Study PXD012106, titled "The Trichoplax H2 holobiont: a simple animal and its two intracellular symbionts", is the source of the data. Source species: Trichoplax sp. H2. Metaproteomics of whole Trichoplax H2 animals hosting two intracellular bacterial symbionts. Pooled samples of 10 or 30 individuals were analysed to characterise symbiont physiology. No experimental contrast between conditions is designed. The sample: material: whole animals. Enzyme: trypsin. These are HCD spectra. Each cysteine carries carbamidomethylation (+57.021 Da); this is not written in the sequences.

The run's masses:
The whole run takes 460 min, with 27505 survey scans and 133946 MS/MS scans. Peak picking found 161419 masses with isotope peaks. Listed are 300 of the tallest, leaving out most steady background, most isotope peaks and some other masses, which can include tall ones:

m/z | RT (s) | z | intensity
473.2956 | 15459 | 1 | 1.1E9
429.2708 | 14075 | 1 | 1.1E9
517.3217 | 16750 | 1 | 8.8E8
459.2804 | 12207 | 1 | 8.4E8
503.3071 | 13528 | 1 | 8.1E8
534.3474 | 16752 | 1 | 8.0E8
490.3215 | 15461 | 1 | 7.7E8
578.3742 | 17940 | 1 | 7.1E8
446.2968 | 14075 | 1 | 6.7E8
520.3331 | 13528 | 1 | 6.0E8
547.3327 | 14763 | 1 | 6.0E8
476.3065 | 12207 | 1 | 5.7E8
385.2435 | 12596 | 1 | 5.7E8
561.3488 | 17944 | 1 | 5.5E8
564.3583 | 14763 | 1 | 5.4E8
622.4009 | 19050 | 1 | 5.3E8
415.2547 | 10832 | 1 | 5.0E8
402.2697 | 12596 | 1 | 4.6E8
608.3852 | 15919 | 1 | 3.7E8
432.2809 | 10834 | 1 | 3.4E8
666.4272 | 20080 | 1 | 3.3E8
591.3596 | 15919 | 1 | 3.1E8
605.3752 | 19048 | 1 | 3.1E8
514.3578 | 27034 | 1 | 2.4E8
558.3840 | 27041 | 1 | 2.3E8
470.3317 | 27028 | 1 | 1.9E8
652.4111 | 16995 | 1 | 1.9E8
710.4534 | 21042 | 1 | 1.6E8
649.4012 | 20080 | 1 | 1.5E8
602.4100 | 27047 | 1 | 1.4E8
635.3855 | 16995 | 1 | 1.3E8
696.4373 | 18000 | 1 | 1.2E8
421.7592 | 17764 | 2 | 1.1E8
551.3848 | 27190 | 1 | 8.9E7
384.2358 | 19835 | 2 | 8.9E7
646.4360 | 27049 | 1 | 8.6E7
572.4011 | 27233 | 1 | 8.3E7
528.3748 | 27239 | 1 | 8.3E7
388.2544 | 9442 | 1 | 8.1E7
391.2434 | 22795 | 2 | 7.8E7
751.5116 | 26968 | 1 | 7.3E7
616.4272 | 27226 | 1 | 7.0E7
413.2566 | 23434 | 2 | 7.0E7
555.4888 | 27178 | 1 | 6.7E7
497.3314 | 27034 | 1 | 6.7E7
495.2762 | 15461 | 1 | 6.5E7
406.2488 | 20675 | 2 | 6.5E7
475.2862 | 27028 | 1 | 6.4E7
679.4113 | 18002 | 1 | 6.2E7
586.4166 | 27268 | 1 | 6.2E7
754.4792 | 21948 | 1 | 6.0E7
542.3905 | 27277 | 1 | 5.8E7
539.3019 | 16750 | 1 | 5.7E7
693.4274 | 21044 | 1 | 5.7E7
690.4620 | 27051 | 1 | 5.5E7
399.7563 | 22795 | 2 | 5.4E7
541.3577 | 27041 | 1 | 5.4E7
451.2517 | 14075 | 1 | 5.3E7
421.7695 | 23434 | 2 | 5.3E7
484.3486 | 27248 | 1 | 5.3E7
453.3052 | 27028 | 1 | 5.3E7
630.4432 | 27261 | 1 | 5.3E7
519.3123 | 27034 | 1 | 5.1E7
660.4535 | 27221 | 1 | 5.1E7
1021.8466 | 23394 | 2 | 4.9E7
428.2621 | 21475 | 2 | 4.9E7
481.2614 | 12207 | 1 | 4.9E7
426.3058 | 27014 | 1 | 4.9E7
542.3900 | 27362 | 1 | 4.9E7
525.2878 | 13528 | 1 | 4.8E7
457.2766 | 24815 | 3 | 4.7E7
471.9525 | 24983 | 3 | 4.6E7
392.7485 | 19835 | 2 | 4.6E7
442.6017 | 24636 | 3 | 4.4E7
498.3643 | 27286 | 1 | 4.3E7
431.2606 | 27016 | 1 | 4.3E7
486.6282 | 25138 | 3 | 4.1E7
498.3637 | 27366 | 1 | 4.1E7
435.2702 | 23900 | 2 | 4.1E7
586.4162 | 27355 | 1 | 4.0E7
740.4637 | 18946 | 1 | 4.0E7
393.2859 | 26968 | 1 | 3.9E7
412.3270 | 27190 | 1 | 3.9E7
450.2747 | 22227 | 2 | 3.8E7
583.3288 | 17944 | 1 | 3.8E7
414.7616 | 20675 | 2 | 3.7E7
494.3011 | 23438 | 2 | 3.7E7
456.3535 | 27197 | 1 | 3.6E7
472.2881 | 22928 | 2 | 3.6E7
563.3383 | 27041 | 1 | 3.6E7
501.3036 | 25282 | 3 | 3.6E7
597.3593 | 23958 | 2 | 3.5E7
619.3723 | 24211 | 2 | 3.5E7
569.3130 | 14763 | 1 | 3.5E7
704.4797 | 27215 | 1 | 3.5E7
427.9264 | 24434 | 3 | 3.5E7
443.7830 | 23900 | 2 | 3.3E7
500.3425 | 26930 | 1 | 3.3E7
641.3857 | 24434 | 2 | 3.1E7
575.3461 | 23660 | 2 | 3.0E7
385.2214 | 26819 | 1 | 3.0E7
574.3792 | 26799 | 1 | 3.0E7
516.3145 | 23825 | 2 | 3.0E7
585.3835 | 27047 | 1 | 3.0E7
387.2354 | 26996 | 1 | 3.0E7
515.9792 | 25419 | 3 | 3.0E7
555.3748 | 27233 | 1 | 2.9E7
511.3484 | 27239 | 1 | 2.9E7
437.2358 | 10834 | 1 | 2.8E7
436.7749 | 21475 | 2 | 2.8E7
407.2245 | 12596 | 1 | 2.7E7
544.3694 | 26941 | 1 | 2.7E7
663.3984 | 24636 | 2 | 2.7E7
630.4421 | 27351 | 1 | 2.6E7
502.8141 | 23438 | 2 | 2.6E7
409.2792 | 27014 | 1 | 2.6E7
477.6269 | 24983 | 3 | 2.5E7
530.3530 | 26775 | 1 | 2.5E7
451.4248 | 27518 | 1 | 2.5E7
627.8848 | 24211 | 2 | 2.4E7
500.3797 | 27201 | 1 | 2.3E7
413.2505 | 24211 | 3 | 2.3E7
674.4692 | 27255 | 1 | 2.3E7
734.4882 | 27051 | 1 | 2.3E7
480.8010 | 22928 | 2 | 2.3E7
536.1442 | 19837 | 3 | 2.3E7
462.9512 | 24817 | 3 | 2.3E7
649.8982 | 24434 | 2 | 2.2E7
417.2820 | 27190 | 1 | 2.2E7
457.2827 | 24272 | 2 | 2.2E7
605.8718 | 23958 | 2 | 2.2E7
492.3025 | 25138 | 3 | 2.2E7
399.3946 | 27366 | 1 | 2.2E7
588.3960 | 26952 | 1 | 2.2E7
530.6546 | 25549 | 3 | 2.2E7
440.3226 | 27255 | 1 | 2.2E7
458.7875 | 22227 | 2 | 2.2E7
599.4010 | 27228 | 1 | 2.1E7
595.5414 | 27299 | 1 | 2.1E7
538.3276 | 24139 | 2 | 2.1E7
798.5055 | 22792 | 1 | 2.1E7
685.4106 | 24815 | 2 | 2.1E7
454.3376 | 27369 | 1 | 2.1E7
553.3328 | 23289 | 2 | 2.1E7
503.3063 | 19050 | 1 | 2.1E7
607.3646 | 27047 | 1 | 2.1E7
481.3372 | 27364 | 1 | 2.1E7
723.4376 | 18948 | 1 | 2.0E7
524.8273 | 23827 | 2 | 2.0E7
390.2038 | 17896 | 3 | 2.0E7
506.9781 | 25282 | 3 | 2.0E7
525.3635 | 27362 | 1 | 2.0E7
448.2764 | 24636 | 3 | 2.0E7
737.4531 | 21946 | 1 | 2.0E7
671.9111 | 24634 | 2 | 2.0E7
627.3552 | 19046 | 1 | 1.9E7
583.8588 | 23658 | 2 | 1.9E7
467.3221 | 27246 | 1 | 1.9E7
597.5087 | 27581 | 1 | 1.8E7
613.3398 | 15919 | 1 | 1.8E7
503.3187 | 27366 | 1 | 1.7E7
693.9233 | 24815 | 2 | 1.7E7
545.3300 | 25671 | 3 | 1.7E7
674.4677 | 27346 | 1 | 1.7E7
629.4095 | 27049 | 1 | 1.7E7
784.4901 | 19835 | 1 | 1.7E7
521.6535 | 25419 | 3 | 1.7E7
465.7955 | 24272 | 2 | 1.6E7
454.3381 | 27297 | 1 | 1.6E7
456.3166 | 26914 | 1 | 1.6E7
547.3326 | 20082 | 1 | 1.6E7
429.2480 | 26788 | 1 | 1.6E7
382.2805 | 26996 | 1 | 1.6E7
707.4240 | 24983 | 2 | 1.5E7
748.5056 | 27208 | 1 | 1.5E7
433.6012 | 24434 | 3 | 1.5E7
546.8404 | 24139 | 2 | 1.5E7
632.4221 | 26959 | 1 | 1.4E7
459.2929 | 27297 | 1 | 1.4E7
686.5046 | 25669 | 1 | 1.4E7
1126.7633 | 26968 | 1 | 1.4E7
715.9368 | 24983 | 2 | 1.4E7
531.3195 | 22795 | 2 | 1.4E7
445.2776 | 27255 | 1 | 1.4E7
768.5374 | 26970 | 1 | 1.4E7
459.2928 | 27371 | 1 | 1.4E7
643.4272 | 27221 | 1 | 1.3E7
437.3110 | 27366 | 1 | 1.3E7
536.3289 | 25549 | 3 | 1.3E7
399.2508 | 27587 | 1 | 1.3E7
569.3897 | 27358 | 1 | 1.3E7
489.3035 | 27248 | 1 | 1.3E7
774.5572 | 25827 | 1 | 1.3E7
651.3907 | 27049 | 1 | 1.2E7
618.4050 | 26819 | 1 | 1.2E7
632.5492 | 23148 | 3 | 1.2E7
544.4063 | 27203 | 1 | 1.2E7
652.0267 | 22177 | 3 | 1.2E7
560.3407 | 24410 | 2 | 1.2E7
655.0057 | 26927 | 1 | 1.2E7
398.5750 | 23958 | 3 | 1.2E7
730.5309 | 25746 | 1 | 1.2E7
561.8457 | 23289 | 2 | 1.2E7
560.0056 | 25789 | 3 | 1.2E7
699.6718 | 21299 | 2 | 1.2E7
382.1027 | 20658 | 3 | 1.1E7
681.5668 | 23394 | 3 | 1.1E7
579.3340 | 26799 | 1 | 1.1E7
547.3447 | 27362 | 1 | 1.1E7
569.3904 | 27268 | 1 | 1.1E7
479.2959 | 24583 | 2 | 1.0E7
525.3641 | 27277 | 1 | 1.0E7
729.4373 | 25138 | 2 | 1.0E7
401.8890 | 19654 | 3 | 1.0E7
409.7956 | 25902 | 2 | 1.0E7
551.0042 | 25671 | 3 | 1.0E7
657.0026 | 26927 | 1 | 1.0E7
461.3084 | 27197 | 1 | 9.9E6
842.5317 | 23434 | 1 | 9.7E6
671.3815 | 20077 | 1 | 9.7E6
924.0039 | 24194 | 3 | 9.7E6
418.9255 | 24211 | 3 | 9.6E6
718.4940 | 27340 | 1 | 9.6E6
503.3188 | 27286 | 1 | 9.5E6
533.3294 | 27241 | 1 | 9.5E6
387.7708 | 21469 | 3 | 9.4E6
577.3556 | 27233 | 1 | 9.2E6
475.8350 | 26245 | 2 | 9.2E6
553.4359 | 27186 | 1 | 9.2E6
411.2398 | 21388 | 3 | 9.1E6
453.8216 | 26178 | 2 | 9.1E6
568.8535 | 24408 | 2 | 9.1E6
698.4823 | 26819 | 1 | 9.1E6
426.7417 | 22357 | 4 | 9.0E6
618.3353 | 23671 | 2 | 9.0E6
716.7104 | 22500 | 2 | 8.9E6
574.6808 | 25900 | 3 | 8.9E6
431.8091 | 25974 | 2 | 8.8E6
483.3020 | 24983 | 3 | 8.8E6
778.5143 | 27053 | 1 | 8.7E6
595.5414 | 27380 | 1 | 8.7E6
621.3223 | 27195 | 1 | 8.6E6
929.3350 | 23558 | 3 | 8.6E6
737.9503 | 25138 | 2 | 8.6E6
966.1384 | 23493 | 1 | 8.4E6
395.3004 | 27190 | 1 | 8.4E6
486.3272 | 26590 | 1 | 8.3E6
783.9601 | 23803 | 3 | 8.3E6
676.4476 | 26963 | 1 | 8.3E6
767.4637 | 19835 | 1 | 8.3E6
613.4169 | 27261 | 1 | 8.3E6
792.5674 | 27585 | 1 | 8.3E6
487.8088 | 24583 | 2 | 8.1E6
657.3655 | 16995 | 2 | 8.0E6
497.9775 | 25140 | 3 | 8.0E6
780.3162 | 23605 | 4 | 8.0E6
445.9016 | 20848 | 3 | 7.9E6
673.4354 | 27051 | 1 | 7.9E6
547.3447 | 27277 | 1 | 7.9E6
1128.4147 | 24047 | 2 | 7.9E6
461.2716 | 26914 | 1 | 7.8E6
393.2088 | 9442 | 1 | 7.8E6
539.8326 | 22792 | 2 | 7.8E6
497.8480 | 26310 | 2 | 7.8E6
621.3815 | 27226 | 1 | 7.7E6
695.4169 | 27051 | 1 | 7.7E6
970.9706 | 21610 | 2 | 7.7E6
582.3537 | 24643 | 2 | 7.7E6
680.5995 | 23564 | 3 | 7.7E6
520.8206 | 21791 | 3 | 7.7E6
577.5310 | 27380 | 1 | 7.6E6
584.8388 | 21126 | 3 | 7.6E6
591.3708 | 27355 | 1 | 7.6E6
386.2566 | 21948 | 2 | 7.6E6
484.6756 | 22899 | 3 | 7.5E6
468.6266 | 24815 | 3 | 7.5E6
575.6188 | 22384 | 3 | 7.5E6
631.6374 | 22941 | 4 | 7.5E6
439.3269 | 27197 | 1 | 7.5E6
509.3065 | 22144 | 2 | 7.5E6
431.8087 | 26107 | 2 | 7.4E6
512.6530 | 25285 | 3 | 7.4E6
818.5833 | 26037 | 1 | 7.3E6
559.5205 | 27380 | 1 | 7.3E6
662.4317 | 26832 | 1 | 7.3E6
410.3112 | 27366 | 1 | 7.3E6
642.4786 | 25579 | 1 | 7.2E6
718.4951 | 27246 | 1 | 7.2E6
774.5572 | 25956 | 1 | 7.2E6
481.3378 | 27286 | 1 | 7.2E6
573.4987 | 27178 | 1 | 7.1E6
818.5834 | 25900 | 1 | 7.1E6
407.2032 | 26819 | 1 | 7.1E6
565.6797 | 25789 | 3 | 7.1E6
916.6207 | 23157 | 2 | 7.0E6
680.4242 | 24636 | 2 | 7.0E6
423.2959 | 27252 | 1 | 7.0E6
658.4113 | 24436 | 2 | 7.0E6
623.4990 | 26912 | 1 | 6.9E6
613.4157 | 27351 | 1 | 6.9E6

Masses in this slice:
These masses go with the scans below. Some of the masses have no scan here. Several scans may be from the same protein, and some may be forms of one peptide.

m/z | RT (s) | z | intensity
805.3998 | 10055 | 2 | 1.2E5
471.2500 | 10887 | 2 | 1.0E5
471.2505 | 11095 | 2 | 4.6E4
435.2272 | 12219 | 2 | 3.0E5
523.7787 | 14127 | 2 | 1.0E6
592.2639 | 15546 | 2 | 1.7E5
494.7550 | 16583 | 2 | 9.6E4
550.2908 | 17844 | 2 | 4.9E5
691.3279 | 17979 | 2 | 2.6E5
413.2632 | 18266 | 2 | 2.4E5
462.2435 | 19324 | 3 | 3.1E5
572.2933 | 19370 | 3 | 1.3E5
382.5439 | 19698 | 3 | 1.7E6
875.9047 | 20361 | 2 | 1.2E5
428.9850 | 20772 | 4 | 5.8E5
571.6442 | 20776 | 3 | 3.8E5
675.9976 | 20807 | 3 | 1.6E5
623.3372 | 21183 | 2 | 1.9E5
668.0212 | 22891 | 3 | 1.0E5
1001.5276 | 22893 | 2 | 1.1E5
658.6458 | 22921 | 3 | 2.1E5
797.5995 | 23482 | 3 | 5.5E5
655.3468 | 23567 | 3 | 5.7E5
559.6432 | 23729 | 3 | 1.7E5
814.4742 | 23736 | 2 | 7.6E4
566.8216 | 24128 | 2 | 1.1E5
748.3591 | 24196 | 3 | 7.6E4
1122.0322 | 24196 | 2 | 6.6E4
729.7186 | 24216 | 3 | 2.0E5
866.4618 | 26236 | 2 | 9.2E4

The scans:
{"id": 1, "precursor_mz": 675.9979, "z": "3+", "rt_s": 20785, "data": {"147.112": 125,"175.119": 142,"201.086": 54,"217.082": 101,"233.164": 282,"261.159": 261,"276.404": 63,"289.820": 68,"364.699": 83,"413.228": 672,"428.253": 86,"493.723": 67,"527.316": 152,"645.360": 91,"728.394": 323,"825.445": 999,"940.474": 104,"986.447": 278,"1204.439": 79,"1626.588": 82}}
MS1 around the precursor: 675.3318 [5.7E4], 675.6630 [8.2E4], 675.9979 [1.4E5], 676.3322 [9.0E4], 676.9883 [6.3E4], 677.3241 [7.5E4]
Best candidate: LDKAVDDNDVDPPDDLIR at M+1 (0.90)
Source protein: Presequence protease, mitochondrial (TRIADDRAFT_21141, B3RNZ1, Trichoplax adhaerens)
Matched peaks: 175.119 y1+, 364.699 y6++, 413.228 y7++, 428.253 b4+, 493.723 b9++, 527.316 b5+, 728.394 y6+, 825.445 y7+, 940.474 y8+, 986.447 b9+

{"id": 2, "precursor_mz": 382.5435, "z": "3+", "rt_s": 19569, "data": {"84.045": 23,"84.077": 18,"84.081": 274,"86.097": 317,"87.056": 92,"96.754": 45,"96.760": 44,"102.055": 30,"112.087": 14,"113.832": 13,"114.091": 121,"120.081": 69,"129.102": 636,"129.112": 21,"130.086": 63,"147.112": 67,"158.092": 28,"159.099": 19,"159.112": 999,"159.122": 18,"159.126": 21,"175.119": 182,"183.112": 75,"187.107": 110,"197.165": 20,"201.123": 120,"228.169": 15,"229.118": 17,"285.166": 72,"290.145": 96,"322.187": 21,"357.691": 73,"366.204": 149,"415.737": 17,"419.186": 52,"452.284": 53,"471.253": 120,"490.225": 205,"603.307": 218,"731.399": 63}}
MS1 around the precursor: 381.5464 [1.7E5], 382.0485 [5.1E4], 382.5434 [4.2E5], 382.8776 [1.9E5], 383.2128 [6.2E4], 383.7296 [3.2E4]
Best candidate: SVEVKLAEDR (0.99)
Source protein: RRM domain-containing protein (TRIADDRAFT_54175, B3RRB5, Trichoplax adhaerens)
Matched peaks: 84.045 E-H2O immonium, 84.081 K-NH3 immonium, 86.097 L/I immonium, 102.055 E immonium, 112.087 R-NH3 immonium, 129.112 R immonium, 158.092 y1-NH3+, 159.112 a2+, 175.119 y1+, 187.107 b2+, 201.123 internal-VE-CO, 228.169 internal-VK, 229.118 internal-VE, 290.145 y2+, 357.691 y6-NH3++, 366.204 y6++, 415.737 y7++, 419.186 y3+, 471.253 y8-H2O++, 490.225 y4+, 603.307 y5+, 731.399 y6+

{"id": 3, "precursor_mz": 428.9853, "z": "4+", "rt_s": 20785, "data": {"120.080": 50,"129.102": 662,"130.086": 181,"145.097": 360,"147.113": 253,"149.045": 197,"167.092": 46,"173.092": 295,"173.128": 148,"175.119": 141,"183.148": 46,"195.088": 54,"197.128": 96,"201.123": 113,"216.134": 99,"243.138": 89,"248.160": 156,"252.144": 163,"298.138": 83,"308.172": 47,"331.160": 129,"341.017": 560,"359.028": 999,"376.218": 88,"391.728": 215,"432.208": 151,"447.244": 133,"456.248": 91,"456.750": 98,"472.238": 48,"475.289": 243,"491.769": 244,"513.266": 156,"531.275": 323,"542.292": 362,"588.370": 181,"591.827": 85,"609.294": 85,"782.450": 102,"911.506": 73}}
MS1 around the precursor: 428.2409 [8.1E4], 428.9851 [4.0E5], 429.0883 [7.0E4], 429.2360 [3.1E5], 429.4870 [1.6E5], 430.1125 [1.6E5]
Best candidate: SKDTVVTAEGHIVQTK (0.99)
Source protein: Death domain-containing protein (TRIADDRAFT_24276, B3RVS2, Trichoplax adhaerens)
Matched peaks: 129.102 y1-H2O+, 130.086 y1-NH3+, 145.097 internal-TA-CO, 147.113 y1+, 167.092 internal-GH-CO, 173.092 internal-TA, 173.128 internal-TV-CO, 195.088 internal-GH, 201.123 internal-TV, 216.134 b2+, 248.160 y2+, 308.172 internal-GHI, 331.160 b3+, 376.218 y3+, 391.728 y7++, 432.208 b4+, 447.244 y8-H2O++, 456.248 y8++, 456.750 y8++ isotope, 475.289 y4+, 491.769 y9++, 513.266 b5-H2O+, 531.275 b5+, 542.292 y10++, 588.370 y5+, 591.827 y11++, 782.450 y7+

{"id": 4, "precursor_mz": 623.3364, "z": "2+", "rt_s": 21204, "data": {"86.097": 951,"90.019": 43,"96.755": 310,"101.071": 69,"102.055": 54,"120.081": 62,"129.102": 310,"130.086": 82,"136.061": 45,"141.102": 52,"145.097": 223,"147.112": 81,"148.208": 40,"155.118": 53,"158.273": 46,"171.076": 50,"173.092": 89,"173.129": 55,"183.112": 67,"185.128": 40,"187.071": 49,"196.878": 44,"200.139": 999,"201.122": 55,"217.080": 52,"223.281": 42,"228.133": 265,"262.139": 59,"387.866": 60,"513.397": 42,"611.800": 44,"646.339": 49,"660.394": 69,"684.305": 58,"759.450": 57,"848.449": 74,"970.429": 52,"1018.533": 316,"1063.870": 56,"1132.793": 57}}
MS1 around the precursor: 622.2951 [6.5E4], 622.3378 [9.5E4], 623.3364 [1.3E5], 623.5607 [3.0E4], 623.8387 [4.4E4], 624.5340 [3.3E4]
Best candidate: NIGDSVVSLVDK (0.90)
Source protein: BIG2 domain-containing protein (TRIADDRAFT_51962, B3RLC9, Trichoplax adhaerens)
Matched peaks: 86.097 L/I immonium, 129.102 y1-H2O+, 130.086 y1-NH3+, 147.112 y1+, 173.129 internal-SL-CO, 183.112 internal-SL-H2O, 200.139 a2+, 201.122 internal-SL, 228.133 b2+, 262.139 y2+, 660.394 y6+, 759.450 y7+, 1018.533 y10+

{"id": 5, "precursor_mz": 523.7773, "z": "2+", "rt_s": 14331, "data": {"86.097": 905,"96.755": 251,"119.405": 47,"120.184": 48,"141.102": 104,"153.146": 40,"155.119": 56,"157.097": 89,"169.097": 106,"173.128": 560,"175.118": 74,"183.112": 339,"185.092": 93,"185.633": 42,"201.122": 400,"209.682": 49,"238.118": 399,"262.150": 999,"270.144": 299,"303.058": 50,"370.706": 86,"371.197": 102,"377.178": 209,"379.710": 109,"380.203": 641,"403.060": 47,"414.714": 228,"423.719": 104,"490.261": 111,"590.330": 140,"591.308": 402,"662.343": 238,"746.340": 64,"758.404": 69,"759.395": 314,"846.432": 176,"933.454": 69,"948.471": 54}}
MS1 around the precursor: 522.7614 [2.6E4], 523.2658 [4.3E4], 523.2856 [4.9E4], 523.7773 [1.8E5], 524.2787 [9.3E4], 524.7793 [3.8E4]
Best candidate: SLSPASTIDR (0.99)
Source protein: Uncharacterized protein (TRIADDRAFT_58165, B3S120, Trichoplax adhaerens)
Matched peaks: 86.097 L/I immonium, 141.102 internal-PA-CO, 157.097 internal-SP-CO, 169.097 internal-PA, 173.128 a2+, 175.118 y1+, 183.112 b2-H2O+, 185.092 internal-SP, 201.122 b2+, 270.144 b3-H2O+, 371.197 y7-H2O++, 380.203 y7++, 414.714 y8-H2O++, 423.719 y8++, 591.308 y5+, 662.343 y6+, 759.395 y7+, 846.432 y8+

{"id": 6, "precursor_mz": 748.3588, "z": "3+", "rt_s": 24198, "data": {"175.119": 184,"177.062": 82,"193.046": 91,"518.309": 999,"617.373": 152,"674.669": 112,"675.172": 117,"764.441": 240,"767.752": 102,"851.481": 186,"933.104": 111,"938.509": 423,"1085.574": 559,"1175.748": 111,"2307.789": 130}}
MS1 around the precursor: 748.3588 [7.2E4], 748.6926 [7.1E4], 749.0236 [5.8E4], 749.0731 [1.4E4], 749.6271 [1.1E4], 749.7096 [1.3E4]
Best candidate: EDADISNDGGAIFSSFVPFVR (0.90)
Source protein: Death domain-containing protein (TRIADDRAFT_24276, B3RVS2, Trichoplax adhaerens)
Matched peaks: 175.119 y1+, 518.309 y4+, 617.373 y5+, 764.441 y6+, 851.481 y7+, 938.509 y8+, 1085.574 y9+

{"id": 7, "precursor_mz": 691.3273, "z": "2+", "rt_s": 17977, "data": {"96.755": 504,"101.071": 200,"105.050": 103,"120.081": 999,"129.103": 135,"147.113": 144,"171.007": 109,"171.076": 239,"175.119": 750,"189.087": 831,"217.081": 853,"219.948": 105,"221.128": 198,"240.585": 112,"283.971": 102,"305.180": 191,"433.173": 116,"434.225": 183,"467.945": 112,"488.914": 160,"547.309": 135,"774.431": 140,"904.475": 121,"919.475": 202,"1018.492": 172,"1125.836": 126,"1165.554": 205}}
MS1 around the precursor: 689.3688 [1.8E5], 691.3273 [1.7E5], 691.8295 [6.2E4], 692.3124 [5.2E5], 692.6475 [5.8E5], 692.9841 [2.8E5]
Best candidate: SEFDEVQIESAK (0.99)
Source protein: Presequence protease, mitochondrial (TRIADDRAFT_21141, B3RNZ1, Trichoplax adhaerens)
Matched peaks: 101.071 Q immonium, 120.081 F immonium, 129.103 y1-H2O+, 147.113 y1+, 189.087 a2+, 217.081 b2+, 305.180 y3+, 434.225 y4+, 547.309 y5+, 774.431 y7+, 1018.492 y9+, 1165.554 y10+

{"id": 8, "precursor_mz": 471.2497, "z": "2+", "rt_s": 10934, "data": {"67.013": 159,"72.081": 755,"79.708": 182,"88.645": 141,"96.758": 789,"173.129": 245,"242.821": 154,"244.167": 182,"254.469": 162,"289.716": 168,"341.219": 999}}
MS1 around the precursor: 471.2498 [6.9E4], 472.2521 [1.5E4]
Best candidate: VTTPSDPPK (0.85)
Source protein: Death domain-containing protein (TRIADDRAFT_24276, B3RVS2, Trichoplax adhaerens)
Matched peaks: 72.081 V immonium, 173.129 a2+, 244.167 y2+, 341.219 y3+

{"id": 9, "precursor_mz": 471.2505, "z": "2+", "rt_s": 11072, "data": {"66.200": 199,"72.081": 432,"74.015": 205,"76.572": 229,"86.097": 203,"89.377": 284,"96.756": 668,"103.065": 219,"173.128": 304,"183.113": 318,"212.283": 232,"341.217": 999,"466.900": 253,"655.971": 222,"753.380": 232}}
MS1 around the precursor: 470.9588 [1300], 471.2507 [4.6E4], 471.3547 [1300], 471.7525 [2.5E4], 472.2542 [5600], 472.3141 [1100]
Best candidate: VTTPSDPPK (0.60)
Source protein: Death domain-containing protein (TRIADDRAFT_24276, B3RVS2, Trichoplax adhaerens), if the peptide is right
Matched peaks: 72.081 V immonium, 173.128 a2+, 183.113 b2-H2O+, 341.217 y3+

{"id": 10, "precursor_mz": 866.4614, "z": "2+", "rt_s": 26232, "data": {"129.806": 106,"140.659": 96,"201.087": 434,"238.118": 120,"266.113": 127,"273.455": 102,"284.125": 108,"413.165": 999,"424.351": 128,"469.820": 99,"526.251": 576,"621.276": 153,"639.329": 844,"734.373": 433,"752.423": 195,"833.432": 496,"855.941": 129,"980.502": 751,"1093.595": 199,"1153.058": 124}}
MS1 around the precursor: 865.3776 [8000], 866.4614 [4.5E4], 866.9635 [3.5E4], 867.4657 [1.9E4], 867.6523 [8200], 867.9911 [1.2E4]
Best candidate: VTTPSDPPKGLMSFVR (0.60)
Source protein: Death domain-containing protein (TRIADDRAFT_24276, B3RVS2, Trichoplax adhaerens), if the peptide is right
Matched peaks: 639.329 y5+, 752.423 y6+, 980.502 b10+, 1093.595 b11+

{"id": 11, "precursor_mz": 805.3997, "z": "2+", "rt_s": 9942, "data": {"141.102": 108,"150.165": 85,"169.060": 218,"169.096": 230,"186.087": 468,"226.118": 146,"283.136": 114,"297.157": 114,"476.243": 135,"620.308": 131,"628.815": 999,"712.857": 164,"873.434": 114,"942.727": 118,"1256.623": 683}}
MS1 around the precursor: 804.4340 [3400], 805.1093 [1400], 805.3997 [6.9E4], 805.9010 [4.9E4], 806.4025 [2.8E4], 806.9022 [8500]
Best candidate: GQPAPQASPSNVNTNK (0.90)
Source protein: RRM domain-containing protein (TRIADDRAFT_54175, B3RRB5, Trichoplax adhaerens)
Matched peaks: 141.102 internal-PA-CO, 169.060 b2-NH3+, 169.096 internal-PA, 186.087 b2+, 226.118 internal-QP, 283.136 b3+, 297.157 internal-QPA, 476.243 y4+, 620.308 y12-NH3++, 628.815 y12++, 712.857 y14++, 873.434 y8+, 1256.623 y12+

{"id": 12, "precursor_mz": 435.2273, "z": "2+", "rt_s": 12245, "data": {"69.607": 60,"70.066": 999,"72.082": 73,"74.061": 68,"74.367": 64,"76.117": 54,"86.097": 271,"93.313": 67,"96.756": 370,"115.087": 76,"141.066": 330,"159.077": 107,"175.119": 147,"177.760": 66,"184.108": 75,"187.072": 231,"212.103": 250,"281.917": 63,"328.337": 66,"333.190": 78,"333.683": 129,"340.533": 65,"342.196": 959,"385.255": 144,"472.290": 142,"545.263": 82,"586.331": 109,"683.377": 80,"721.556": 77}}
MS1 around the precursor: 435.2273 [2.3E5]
Best candidate: ADPNSPIR (0.99)
Source protein: Death domain-containing protein (TRIADDRAFT_24276, B3RVS2, Trichoplax adhaerens)
Matched peaks: 70.066 P immonium, 86.097 L/I immonium, 159.077 a2+, 175.119 y1+, 184.108 internal-PN-CO, 187.072 b2+, 212.103 internal-PN, 333.190 y6-H2O++, 333.683 y6-NH3++, 342.196 y6++, 385.255 y3+, 472.290 y4+, 586.331 y5+

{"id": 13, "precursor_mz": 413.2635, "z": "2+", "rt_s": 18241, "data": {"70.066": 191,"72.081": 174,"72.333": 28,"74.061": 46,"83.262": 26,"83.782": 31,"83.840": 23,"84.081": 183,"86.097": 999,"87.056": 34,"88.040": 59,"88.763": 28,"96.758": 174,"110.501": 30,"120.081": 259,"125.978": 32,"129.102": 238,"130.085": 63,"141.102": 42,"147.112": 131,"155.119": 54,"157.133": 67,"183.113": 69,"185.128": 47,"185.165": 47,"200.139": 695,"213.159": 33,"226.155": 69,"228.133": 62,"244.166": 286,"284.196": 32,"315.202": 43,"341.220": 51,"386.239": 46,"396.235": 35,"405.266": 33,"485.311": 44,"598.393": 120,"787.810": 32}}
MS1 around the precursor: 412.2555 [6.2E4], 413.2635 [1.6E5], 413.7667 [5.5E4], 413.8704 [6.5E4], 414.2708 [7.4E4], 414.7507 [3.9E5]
Best candidate: NILVAAPK (0.99)
Source protein: HP domain-containing protein (TRIADDRAFT_29447, B3S5C6, Trichoplax adhaerens)
Matched peaks: 70.066 P immonium, 72.081 V immonium, 84.081 K-NH3 immonium, 86.097 L/I immonium, 87.056 a1+, 129.102 y1-H2O+, 130.085 y1-NH3+, 147.112 y1+, 185.165 internal-LV-CO, 200.139 a2+, 213.159 internal-LV, 226.155 y2-H2O+, 228.133 b2+, 244.166 y2+, 284.196 internal-LVA, 315.202 y3+, 341.220 b3+, 386.239 y4+, 485.311 y5+, 598.393 y6+

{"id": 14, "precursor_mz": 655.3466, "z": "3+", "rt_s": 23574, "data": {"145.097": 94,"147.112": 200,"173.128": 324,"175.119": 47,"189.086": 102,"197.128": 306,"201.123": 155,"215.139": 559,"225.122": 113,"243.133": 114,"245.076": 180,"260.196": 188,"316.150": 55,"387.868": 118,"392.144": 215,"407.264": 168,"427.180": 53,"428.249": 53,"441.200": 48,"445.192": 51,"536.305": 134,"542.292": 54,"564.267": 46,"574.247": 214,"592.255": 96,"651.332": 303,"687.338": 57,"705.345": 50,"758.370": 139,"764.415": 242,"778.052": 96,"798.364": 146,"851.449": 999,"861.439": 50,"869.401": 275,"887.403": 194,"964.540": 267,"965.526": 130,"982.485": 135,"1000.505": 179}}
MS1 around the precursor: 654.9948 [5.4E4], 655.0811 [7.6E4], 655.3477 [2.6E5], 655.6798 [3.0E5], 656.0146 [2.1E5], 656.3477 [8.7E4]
Best candidate: EIDTNKDALISLDEFIK (0.99)
Source protein: EF-hand domain-containing protein (TRIADDRAFT_51942, B3RLA9, Trichoplax adhaerens)
Matched peaks: 147.112 y1+, 173.128 internal-IS-CO, 201.123 internal-IS, 215.139 a2+, 225.122 b2-H2O+, 243.133 b2+, 245.076 internal-DE, 260.196 y2+, 316.150 internal-SLD, 392.144 internal-DEF, 407.264 y3+, 428.249 internal-KDAL, 441.200 b4-H2O+, 445.192 internal-SLDE, 536.305 y4+, 651.332 y5+, 764.415 y6+, 798.364 b7-H2O+, 851.449 y7+, 869.401 b8-H2O+, 887.403 b8+, 964.540 y8+, 982.485 b9-H2O+

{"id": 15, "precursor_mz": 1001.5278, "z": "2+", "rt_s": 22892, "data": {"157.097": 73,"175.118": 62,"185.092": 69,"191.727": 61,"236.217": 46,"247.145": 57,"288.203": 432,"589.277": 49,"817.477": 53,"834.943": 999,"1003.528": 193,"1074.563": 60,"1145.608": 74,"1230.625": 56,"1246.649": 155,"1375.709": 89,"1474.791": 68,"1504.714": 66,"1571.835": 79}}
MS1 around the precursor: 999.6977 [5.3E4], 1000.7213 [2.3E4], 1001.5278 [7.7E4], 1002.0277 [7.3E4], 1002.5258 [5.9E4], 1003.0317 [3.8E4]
Best candidate: FVSPPVETAAGESLTLDLR (0.99)
Source protein: BIG2 domain-containing protein (TRIADDRAFT_51962, B3RLC9, Trichoplax adhaerens)
Matched peaks: 157.097 internal-SP-CO, 175.118 y1+, 185.092 internal-SP, 247.145 b2+, 288.203 y2+, 817.477 y7+, 834.943 y16++, 1003.528 y9+, 1074.563 y10+, 1145.608 y11+, 1246.649 y12+, 1375.709 y13+, 1474.791 y14+, 1571.835 y15+

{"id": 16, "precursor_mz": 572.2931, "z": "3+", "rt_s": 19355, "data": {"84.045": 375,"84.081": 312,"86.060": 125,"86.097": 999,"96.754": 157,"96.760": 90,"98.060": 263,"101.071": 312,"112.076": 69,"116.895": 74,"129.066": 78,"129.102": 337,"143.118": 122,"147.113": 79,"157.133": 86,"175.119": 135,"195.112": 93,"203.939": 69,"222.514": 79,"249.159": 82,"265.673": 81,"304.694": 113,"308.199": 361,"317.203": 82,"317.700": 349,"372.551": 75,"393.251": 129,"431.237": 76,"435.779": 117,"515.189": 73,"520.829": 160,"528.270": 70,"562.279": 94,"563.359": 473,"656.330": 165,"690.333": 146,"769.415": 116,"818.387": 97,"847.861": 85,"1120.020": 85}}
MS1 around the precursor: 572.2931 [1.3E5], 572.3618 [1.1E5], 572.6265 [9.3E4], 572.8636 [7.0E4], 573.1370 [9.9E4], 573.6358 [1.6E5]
Best candidate: LREEQLQQQMQQR (0.99)
Source protein: RRM domain-containing protein (TRIADDRAFT_56865, B3RWT0, Trichoplax adhaerens)
Matched peaks: 84.045 E-H2O immonium, 86.097 L/I immonium, 101.071 Q immonium, 175.119 y1+, 431.237 y3+, 528.270 b4+, 562.279 y4+, 656.330 b5+, 690.333 y5+, 769.415 b6+, 818.387 y6+

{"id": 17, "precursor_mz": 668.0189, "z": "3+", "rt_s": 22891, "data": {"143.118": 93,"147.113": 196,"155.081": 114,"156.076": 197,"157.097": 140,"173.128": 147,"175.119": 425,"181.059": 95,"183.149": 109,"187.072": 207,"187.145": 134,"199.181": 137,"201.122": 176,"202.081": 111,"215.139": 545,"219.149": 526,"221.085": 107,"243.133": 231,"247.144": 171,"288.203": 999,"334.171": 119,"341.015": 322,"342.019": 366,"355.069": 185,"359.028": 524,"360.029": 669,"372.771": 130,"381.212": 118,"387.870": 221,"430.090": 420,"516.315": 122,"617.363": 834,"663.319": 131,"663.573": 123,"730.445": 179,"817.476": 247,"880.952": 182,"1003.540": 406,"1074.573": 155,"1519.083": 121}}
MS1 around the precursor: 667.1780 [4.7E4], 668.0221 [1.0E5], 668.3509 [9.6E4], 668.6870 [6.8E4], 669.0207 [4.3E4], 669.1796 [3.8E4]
Same neutral mass as scan 15, at another charge and at about the same time. The peaks in common include scan 15's b2+, y1+, y2+, y7+, y9+ and y10+.
Best candidate: FVSPPVETAAGESLTLDLR (0.99)
Source protein: BIG2 domain-containing protein (TRIADDRAFT_51962, B3RLC9, Trichoplax adhaerens)
Matched peaks: 173.128 internal-SL-CO, 175.119 y1+, 187.072 internal-GE, 187.145 internal-LT-CO, 201.122 internal-SL, 215.139 internal-LT, 219.149 a2+, 247.144 b2+, 288.203 y2+, 334.171 b3+, 381.212 internal-VSPP, 516.315 y4+, 617.363 y5+, 730.445 y6+, 817.476 y7+, 1003.540 y9+, 1074.573 y10+

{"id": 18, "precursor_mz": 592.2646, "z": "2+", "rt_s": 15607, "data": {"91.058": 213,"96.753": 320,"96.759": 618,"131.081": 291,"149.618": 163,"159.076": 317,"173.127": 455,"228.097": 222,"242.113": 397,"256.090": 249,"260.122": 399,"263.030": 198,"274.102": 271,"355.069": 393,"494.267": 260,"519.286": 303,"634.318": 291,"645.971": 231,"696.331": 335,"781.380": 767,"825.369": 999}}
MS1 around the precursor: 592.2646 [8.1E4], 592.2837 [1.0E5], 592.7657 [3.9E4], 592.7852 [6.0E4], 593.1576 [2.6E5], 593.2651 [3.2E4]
Best candidate: DGTEFDSSIGR (0.90)
Source protein: peptidylprolyl isomerase (TRIADDRAFT_63310, B3S0R8, Trichoplax adhaerens)
Matched peaks: 256.090 b3-H2O+, 274.102 b3+, 519.286 y5+, 634.318 y6+, 781.380 y7+

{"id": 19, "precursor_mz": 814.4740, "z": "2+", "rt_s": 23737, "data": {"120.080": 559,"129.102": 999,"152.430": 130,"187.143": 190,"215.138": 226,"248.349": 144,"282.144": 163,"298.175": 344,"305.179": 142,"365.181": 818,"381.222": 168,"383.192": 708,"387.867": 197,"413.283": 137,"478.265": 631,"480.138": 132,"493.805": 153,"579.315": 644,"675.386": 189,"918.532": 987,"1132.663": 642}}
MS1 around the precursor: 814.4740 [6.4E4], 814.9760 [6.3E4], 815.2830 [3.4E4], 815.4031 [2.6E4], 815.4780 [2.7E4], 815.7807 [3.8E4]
Best candidate: (-17.03)-QAVTITLPDLVLHPK (0.90)
Source protein: Death domain-containing protein (TRIADDRAFT_24276, B3RVS2, Trichoplax adhaerens)
Matched peaks: 129.102 y1-H2O+, 187.143 internal-TI-CO, 215.138 internal-TI, 282.144 b3+, 365.181 b4-H2O+, 381.222 y3+, 383.192 b4+, 478.265 b5-H2O+, 579.315 b6-H2O+, 918.532 y8+, 1132.663 y10+

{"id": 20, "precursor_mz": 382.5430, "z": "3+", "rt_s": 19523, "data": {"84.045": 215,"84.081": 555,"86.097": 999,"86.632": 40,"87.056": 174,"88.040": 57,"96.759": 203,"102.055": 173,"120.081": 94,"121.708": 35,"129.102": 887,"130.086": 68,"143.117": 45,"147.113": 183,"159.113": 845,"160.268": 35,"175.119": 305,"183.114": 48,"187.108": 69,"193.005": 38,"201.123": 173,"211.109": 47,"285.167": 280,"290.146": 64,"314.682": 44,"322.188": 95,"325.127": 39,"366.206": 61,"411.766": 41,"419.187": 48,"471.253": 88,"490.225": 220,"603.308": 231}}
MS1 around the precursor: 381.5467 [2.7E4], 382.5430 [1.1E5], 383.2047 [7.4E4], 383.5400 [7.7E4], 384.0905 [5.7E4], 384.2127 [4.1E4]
Same precursor as scan 2. Recurring here: that scan's b2+, y1+, y2+, y3+, y4+, y5+ and y6++.
Best candidate: SVEVKLAEDR (0.99)
Source protein: RRM domain-containing protein (TRIADDRAFT_54175, B3RRB5, Trichoplax adhaerens)
Matched peaks: 84.045 E-H2O immonium, 84.081 K-NH3 immonium, 86.097 L/I immonium, 88.040 D immonium, 102.055 E immonium, 159.113 a2+, 175.119 y1+, 187.108 b2+, 290.146 y2+, 366.206 y6++, 419.187 y3+, 471.253 y8-H2O++, 490.225 y4+, 603.308 y5+

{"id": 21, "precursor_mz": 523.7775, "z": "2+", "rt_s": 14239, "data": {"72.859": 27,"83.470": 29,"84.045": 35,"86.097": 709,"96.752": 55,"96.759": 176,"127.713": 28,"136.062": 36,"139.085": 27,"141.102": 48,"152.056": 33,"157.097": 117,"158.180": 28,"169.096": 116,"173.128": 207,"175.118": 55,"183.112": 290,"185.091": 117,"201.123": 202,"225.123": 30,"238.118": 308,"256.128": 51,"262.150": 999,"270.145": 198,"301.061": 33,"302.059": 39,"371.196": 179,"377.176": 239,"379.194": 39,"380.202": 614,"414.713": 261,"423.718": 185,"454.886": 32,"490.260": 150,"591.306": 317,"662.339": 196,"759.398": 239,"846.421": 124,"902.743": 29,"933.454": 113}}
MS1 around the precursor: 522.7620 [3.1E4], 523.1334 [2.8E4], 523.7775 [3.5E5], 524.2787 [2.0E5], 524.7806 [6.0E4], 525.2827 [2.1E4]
The same precursor as scan 5, but 2 min earlier. The peaks in common include scan 5's b2+, y1+, y5+, y6+, y7+, y7++, y8+ and y8++.
Best candidate: SLSPASTIDR (0.98)
Source protein: Uncharacterized protein (TRIADDRAFT_58165, B3S120, Trichoplax adhaerens)
Matched peaks: 86.097 L/I immonium, 141.102 internal-PA-CO, 157.097 internal-SP-CO, 169.096 internal-PA, 173.128 a2+, 175.118 y1+, 183.112 b2-H2O+, 185.091 internal-SP, 201.123 b2+, 238.118 internal-SPA-H2O, 256.128 internal-SPA, 270.145 b3-H2O+, 371.196 y7-H2O++, 380.202 y7++, 414.713 y8-H2O++, 423.718 y8++, 591.306 y5+, 662.339 y6+, 759.398 y7+, 846.421 y8+

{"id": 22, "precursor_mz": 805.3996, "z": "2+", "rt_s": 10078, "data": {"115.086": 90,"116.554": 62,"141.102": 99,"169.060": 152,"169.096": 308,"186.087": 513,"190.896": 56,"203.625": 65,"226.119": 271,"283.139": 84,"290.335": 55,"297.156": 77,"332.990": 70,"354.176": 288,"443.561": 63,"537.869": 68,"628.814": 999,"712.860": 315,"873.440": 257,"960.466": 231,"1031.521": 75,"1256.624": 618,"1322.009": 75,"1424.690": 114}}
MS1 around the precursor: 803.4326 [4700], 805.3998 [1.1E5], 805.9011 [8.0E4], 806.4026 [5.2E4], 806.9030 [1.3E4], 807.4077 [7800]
The same precursor as scan 11, but 2 min later. The peaks in common include scan 11's b2+, b3+, y8+, y12+, y12++ and y14++.
Best candidate: GQPAPQASPSNVNTNK (0.90)
Source protein: RRM domain-containing protein (TRIADDRAFT_54175, B3RRB5, Trichoplax adhaerens)
Matched peaks: 141.102 internal-PA-CO, 169.060 b2-NH3+, 169.096 internal-PA, 186.087 b2+, 226.119 internal-QP, 283.139 b3+, 297.156 internal-QPA, 354.176 b4+, 628.814 y12++, 712.860 y14++, 873.440 y8+, 960.466 y9+, 1256.624 y12+

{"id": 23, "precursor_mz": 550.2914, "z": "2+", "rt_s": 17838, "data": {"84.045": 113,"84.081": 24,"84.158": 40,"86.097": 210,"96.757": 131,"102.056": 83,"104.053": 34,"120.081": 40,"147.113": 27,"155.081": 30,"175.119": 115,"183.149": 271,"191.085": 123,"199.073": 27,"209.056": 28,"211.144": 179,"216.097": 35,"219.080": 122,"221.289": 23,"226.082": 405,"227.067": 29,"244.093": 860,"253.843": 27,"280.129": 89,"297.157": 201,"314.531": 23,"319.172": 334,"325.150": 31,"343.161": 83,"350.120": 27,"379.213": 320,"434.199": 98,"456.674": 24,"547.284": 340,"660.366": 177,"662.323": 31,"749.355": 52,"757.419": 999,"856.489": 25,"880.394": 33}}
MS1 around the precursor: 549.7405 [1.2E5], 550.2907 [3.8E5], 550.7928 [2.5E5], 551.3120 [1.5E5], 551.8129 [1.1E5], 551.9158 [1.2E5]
Best candidate: ENVPIIDGSR (0.99)
Source protein: Death domain-containing protein (TRIADDRAFT_24276, B3RVS2, Trichoplax adhaerens)
Matched peaks: 84.045 E-H2O immonium, 86.097 L/I immonium, 102.056 a1+, 175.119 y1+, 183.149 internal-PI-CO, 211.144 internal-PI, 216.097 a2+, 226.082 b2-H2O+, 227.067 b2-NH3+, 244.093 b2+, 319.172 y3+, 325.150 b3-H2O+, 343.161 b3+, 379.213 y7++, 434.199 y4+, 547.284 y5+, 660.366 y6+, 757.419 y7+, 856.489 y8+

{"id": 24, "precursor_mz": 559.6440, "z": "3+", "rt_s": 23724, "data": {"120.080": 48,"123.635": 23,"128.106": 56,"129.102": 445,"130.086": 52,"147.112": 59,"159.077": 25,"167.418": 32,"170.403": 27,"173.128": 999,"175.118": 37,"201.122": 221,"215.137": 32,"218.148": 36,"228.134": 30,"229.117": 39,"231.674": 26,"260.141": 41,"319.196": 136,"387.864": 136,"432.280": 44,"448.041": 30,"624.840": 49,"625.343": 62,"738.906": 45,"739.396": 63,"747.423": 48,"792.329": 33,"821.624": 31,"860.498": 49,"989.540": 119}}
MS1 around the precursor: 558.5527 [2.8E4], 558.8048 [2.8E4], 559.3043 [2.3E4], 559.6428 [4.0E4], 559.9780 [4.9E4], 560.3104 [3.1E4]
Best candidate: SIIDMKEIESVITAK (0.99)
Source protein: BIG2 domain-containing protein (TRIADDRAFT_51962, B3RLC9, Trichoplax adhaerens)
Matched peaks: 129.102 y1-H2O+, 130.086 y1-NH3+, 147.112 y1+, 173.128 a2+, 201.122 b2+, 215.137 internal-IT, 218.148 y2+, 229.117 internal-ID, 260.141 internal-MK, 319.196 y3+, 432.280 y4+, 624.840 y11++, 625.343 y11++ isotope, 738.906 y13++, 747.423 y7+, 860.498 y8+, 989.540 y9+

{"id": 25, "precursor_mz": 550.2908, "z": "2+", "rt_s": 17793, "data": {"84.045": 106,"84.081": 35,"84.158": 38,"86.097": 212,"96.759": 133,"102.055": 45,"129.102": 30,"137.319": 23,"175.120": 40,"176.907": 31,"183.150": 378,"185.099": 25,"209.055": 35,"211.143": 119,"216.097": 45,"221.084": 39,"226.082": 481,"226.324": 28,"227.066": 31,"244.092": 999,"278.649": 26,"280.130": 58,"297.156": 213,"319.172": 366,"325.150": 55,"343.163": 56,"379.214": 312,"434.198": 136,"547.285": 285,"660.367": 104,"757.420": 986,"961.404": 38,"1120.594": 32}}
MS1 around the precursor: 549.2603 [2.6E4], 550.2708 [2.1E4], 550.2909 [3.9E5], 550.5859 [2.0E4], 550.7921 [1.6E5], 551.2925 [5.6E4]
The same precursor as scan 23. Shared peaks include scan 23's b3+, y1+, y3+, y4+, y5+, y6+, y7+ and y7++.
Best candidate: ENVPIIDGSR (0.99)
Source protein: Death domain-containing protein (TRIADDRAFT_24276, B3RVS2, Trichoplax adhaerens)
Matched peaks: 84.045 E-H2O immonium, 86.097 L/I immonium, 102.055 a1+, 175.120 y1+, 183.150 internal-PI-CO, 211.143 internal-PI, 216.097 a2+, 226.082 b2-H2O+, 227.066 b2-NH3+, 244.092 b2+, 319.172 y3+, 325.150 b3-H2O+, 343.163 b3+, 379.214 y7++, 434.198 y4+, 547.285 y5+, 660.367 y6+, 757.420 y7+

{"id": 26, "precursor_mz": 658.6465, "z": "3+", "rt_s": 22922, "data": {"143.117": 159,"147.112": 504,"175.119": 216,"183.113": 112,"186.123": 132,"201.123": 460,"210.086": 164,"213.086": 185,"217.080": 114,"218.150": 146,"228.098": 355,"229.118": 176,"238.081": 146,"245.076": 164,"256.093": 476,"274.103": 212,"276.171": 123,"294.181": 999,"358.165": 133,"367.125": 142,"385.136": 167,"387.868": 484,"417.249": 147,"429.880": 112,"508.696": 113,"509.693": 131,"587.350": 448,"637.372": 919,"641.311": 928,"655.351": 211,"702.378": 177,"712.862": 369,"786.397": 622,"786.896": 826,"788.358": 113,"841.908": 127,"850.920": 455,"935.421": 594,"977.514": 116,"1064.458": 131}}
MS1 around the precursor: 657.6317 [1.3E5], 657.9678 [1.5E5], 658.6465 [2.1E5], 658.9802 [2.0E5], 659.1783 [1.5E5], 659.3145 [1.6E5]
Best candidate: DGTEFDSSIGRGDPFVFK (0.90)
Source protein: peptidylprolyl isomerase (TRIADDRAFT_63310, B3S0R8, Trichoplax adhaerens)
Matched peaks: 147.112 y1+, 183.113 internal-SI-H2O, 201.123 internal-SI, 213.086 internal-DP, 256.093 b3-H2O+, 274.103 b3+, 276.171 y2-H2O+, 294.181 y2+, 385.136 b4-H2O+, 637.372 y5+, 655.351 y12++, 712.862 y13++, 786.397 y14++, 786.896 y14++ isotope, 841.908 y15-H2O++, 850.920 y15++

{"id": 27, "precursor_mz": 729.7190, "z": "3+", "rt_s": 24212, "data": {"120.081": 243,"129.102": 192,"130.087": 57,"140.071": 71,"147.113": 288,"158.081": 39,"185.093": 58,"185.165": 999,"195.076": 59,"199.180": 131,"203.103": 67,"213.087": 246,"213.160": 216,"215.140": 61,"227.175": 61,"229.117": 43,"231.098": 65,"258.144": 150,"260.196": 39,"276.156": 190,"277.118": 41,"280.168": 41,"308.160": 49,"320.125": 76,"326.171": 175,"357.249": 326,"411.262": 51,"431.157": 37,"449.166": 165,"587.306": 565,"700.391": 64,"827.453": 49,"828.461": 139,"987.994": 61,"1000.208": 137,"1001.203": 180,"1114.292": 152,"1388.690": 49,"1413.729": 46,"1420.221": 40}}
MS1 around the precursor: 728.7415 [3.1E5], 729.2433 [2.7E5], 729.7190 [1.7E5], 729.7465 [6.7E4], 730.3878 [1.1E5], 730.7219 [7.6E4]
Best candidate: VIDGFEILDDLEKIPVDEK (0.90)
Source protein: Peptidyl-prolyl cis-trans isomerase (TRIADDRAFT_21639, B3RNG3, Trichoplax adhaerens)
Matched peaks: 120.081 F immonium, 129.102 y1-H2O+, 130.087 y1-NH3+, 147.113 y1+, 185.165 a2+, 199.180 internal-IL-CO, 213.160 b2+, 227.175 internal-IL, 229.117 internal-ID, 258.144 y2-H2O+, 276.156 y2+, 277.118 internal-FE, 320.125 internal-DGF, 449.166 internal-DGFE, 587.306 y5+, 700.391 y6+, 987.994 y17++

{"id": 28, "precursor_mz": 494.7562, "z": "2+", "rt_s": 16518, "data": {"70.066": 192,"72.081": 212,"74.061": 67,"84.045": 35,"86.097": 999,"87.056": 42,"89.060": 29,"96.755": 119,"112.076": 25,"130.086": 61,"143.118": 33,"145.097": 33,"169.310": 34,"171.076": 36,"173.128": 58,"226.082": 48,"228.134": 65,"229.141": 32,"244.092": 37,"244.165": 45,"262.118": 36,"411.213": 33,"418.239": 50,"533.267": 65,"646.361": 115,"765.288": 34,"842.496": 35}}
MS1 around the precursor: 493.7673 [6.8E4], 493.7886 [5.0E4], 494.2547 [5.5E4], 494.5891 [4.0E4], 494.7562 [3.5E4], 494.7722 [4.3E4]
Best candidate: ENVLDGSVR (0.99)
Source protein: Death domain-containing protein (TRIADDRAFT_24276, B3RVS2, Trichoplax adhaerens)
Matched peaks: 72.081 V immonium, 84.045 E-H2O immonium, 86.097 L/I immonium, 87.056 N immonium, 226.082 b2-H2O+, 244.092 b2+, 418.239 y4+, 533.267 y5+, 646.361 y6+

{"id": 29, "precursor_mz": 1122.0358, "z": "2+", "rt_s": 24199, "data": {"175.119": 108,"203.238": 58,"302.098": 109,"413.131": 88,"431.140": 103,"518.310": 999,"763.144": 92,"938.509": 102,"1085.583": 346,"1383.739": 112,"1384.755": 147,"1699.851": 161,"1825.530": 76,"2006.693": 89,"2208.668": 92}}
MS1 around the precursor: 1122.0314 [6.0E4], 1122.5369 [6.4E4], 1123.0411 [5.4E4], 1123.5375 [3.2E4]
Same neutral mass as scan 6, in a different charge state and at about the same time. The peaks in common include that scan's y1+, y4+, y8+ and y9+.
Best candidate: EDADISNDGGAIFSSFVPFVR (0.90)
Source protein: Death domain-containing protein (TRIADDRAFT_24276, B3RVS2, Trichoplax adhaerens)
Matched peaks: 175.119 y1+, 302.098 internal-DAD, 413.131 b4-H2O+, 431.140 b4+, 518.310 y4+, 938.509 y8+, 1085.583 y9+, 1383.739 y13+, 1699.851 y16+

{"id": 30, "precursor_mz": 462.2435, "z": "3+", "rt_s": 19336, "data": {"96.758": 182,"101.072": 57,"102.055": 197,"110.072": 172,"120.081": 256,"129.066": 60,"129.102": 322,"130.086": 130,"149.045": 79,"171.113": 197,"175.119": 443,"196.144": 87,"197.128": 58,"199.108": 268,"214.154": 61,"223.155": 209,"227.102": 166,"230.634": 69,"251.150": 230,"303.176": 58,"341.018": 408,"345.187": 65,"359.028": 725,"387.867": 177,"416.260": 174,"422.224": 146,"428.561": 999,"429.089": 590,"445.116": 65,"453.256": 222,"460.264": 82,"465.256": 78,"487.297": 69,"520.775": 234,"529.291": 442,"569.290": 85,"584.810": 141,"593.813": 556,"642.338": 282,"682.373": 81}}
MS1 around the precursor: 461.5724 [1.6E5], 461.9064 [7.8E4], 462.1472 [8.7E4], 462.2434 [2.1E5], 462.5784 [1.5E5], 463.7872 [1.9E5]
Best candidate: TPEQIQLDRER (0.99)
Source protein: Uncharacterized protein (TRIADDRAFT_56769, B3RWJ3, Trichoplax adhaerens)
Matched peaks: 101.072 Q immonium, 102.055 E immonium, 171.113 a2+, 175.119 y1+, 199.108 b2+, 230.634 y3++, 428.561 y10+++, 460.264 y3+, 465.256 y7++, 520.775 y8-NH3++, 529.291 y8++, 569.290 b5+, 584.810 y9-H2O++, 593.813 y9++, 642.338 y10++

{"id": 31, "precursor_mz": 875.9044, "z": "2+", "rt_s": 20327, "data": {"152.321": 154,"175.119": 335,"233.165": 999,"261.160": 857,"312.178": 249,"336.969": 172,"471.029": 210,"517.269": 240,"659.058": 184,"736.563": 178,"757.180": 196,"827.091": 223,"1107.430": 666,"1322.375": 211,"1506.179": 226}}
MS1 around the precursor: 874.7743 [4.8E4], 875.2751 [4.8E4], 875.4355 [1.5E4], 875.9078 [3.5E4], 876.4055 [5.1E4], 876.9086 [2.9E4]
Best candidate: LFVGNLADCDENEVR (0.90)
Source protein: RRM domain-containing protein (TRIADDRAFT_56865, B3RWT0, Trichoplax adhaerens)
Matched peaks: 175.119 y1+, 233.165 a2+, 261.160 b2+, 517.269 y4+, 1107.430 y9+

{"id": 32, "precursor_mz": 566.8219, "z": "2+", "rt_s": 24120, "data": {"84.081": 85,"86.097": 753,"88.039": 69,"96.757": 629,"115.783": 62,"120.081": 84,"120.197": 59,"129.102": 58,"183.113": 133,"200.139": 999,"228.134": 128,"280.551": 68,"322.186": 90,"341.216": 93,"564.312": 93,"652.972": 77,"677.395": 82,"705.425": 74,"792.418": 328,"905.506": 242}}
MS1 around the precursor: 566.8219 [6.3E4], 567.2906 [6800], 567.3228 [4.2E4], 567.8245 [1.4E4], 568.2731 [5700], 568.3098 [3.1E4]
Best candidate: NLLDLIEFR (0.99)
Source protein: V-type proton ATPase subunit a (TRIADDRAFT_63670, B3RPM2, Trichoplax adhaerens)
Matched peaks: 86.097 L/I immonium, 88.039 D immonium, 120.081 F immonium, 200.139 a2+, 228.134 b2+, 322.186 y2+, 341.216 b3+, 564.312 y4+, 677.395 y5+, 792.418 y6+, 905.506 y7+

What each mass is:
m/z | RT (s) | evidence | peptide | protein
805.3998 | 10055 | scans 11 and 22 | GQPAPQASPSNVNTNK | RRM domain-containing protein (B3RRB5)
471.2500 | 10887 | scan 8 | VTTPSDPPK | Death domain-containing protein (B3RVS2)
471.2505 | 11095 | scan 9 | VTTPSDPPK (uncertain) | Death domain-containing protein (B3RVS2), if the peptide is right
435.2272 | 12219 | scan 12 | ADPNSPIR | Death domain-containing protein (B3RVS2)
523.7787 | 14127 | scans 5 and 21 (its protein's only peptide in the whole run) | SLSPASTIDR | Uncharacterized protein (B3S120) (rests on one peptide)
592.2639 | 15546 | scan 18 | DGTEFDSSIGR | peptidylprolyl isomerase (B3S0R8)
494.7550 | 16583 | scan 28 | ENVLDGSVR | Death domain-containing protein (B3RVS2)
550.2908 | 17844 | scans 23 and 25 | ENVPIIDGSR | Death domain-containing protein (B3RVS2)
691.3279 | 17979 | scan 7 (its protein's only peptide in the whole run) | SEFDEVQIESAK | Presequence protease, mitochondrial (B3RNZ1) (rests on one peptide)
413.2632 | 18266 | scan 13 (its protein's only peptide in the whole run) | NILVAAPK | HP domain-containing protein (B3S5C6) (rests on one peptide)
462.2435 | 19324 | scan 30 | TPEQIQLDRER | Uncharacterized protein (B3RWJ3)
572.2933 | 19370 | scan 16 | LREEQLQQQMQQR | RRM domain-containing protein (B3RWT0)
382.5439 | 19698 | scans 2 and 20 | SVEVKLAEDR | RRM domain-containing protein (B3RRB5)
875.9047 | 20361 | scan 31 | LFVGNLADCDENEVR | RRM domain-containing protein (B3RWT0)
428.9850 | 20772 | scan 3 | SKDTVVTAEGHIVQTK | Death domain-containing protein (B3RVS2)
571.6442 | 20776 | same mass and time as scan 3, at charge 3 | SKDTVVTAEGHIVQTK | Death domain-containing protein (B3RVS2)
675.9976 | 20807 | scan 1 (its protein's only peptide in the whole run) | LDKAVDDNDVDPPDDLIR at M+1 | Presequence protease, mitochondrial (B3RNZ1) (rests on one peptide)
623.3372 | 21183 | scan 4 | NIGDSVVSLVDK | BIG2 domain-containing protein (B3RLC9)
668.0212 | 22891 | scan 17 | FVSPPVETAAGESLTLDLR | BIG2 domain-containing protein (B3RLC9)
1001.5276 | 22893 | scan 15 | FVSPPVETAAGESLTLDLR | BIG2 domain-containing protein (B3RLC9)
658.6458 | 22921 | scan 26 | DGTEFDSSIGRGDPFVFK | peptidylprolyl isomerase (B3S0R8)
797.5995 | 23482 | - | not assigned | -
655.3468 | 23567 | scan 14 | EIDTNKDALISLDEFIK | EF-hand domain-containing protein (B3RLA9)
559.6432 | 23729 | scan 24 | SIIDMKEIESVITAK | BIG2 domain-containing protein (B3RLC9)
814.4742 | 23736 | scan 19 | (-17.03)-QAVTITLPDLVLHPK | Death domain-containing protein (B3RVS2)
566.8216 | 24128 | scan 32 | NLLDLIEFR | V-type proton ATPase subunit a (B3RPM2)
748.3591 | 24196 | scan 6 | EDADISNDGGAIFSSFVPFVR | Death domain-containing protein (B3RVS2)
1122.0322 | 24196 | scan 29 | EDADISNDGGAIFSSFVPFVR | Death domain-containing protein (B3RVS2)
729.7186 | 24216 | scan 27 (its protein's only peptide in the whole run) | VIDGFEILDDLEKIPVDEK | Peptidyl-prolyl cis-trans isomerase (B3RNG3) (rests on one peptide)
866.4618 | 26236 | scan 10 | VTTPSDPPKGLMSFVR (uncertain) | Death domain-containing protein (B3RVS2), if the peptide is right

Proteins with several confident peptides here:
- Scans 1 and 7: 2 peptides of Presequence protease, mitochondrial (TRIADDRAFT_21141, B3RNZ1, Trichoplax adhaerens). These scans cover residues 491-508 and 900-911 of its 935 residues.
- Scans 2, 11, 20 and 22: 2 peptides of RRM domain-containing protein (TRIADDRAFT_54175, B3RRB5, Trichoplax adhaerens). These scans cover residues 87-102 and 170-179 of its 310 residues.
- Scans 3, 6, 8, 12, 19, 23, 25, 28 and 29: 7 peptides of Death domain-containing protein (TRIADDRAFT_24276, B3RVS2, Trichoplax adhaerens). These scans cover residues 188-208, 256-278, 391-400, 428-445 and 636-651 of its 733 residues. Scans 9 and 10 may belong here too.
- Scans 4, 15, 17 and 24: 3 peptides of BIG2 domain-containing protein (TRIADDRAFT_51962, B3RLC9, Trichoplax adhaerens). These scans cover residues 290-316 and 532-550 of its 1883 residues.
- Scans 16 and 31: 2 peptides of RRM domain-containing protein (TRIADDRAFT_56865, B3RWT0, Trichoplax adhaerens). These scans cover residues 15-29 and 255-267 of its 403 residues.
- Scans 18 and 26: 2 peptides of peptidylprolyl isomerase (TRIADDRAFT_63310, B3S0R8, Trichoplax adhaerens). These scans cover residues 62-79 of its 142 residues.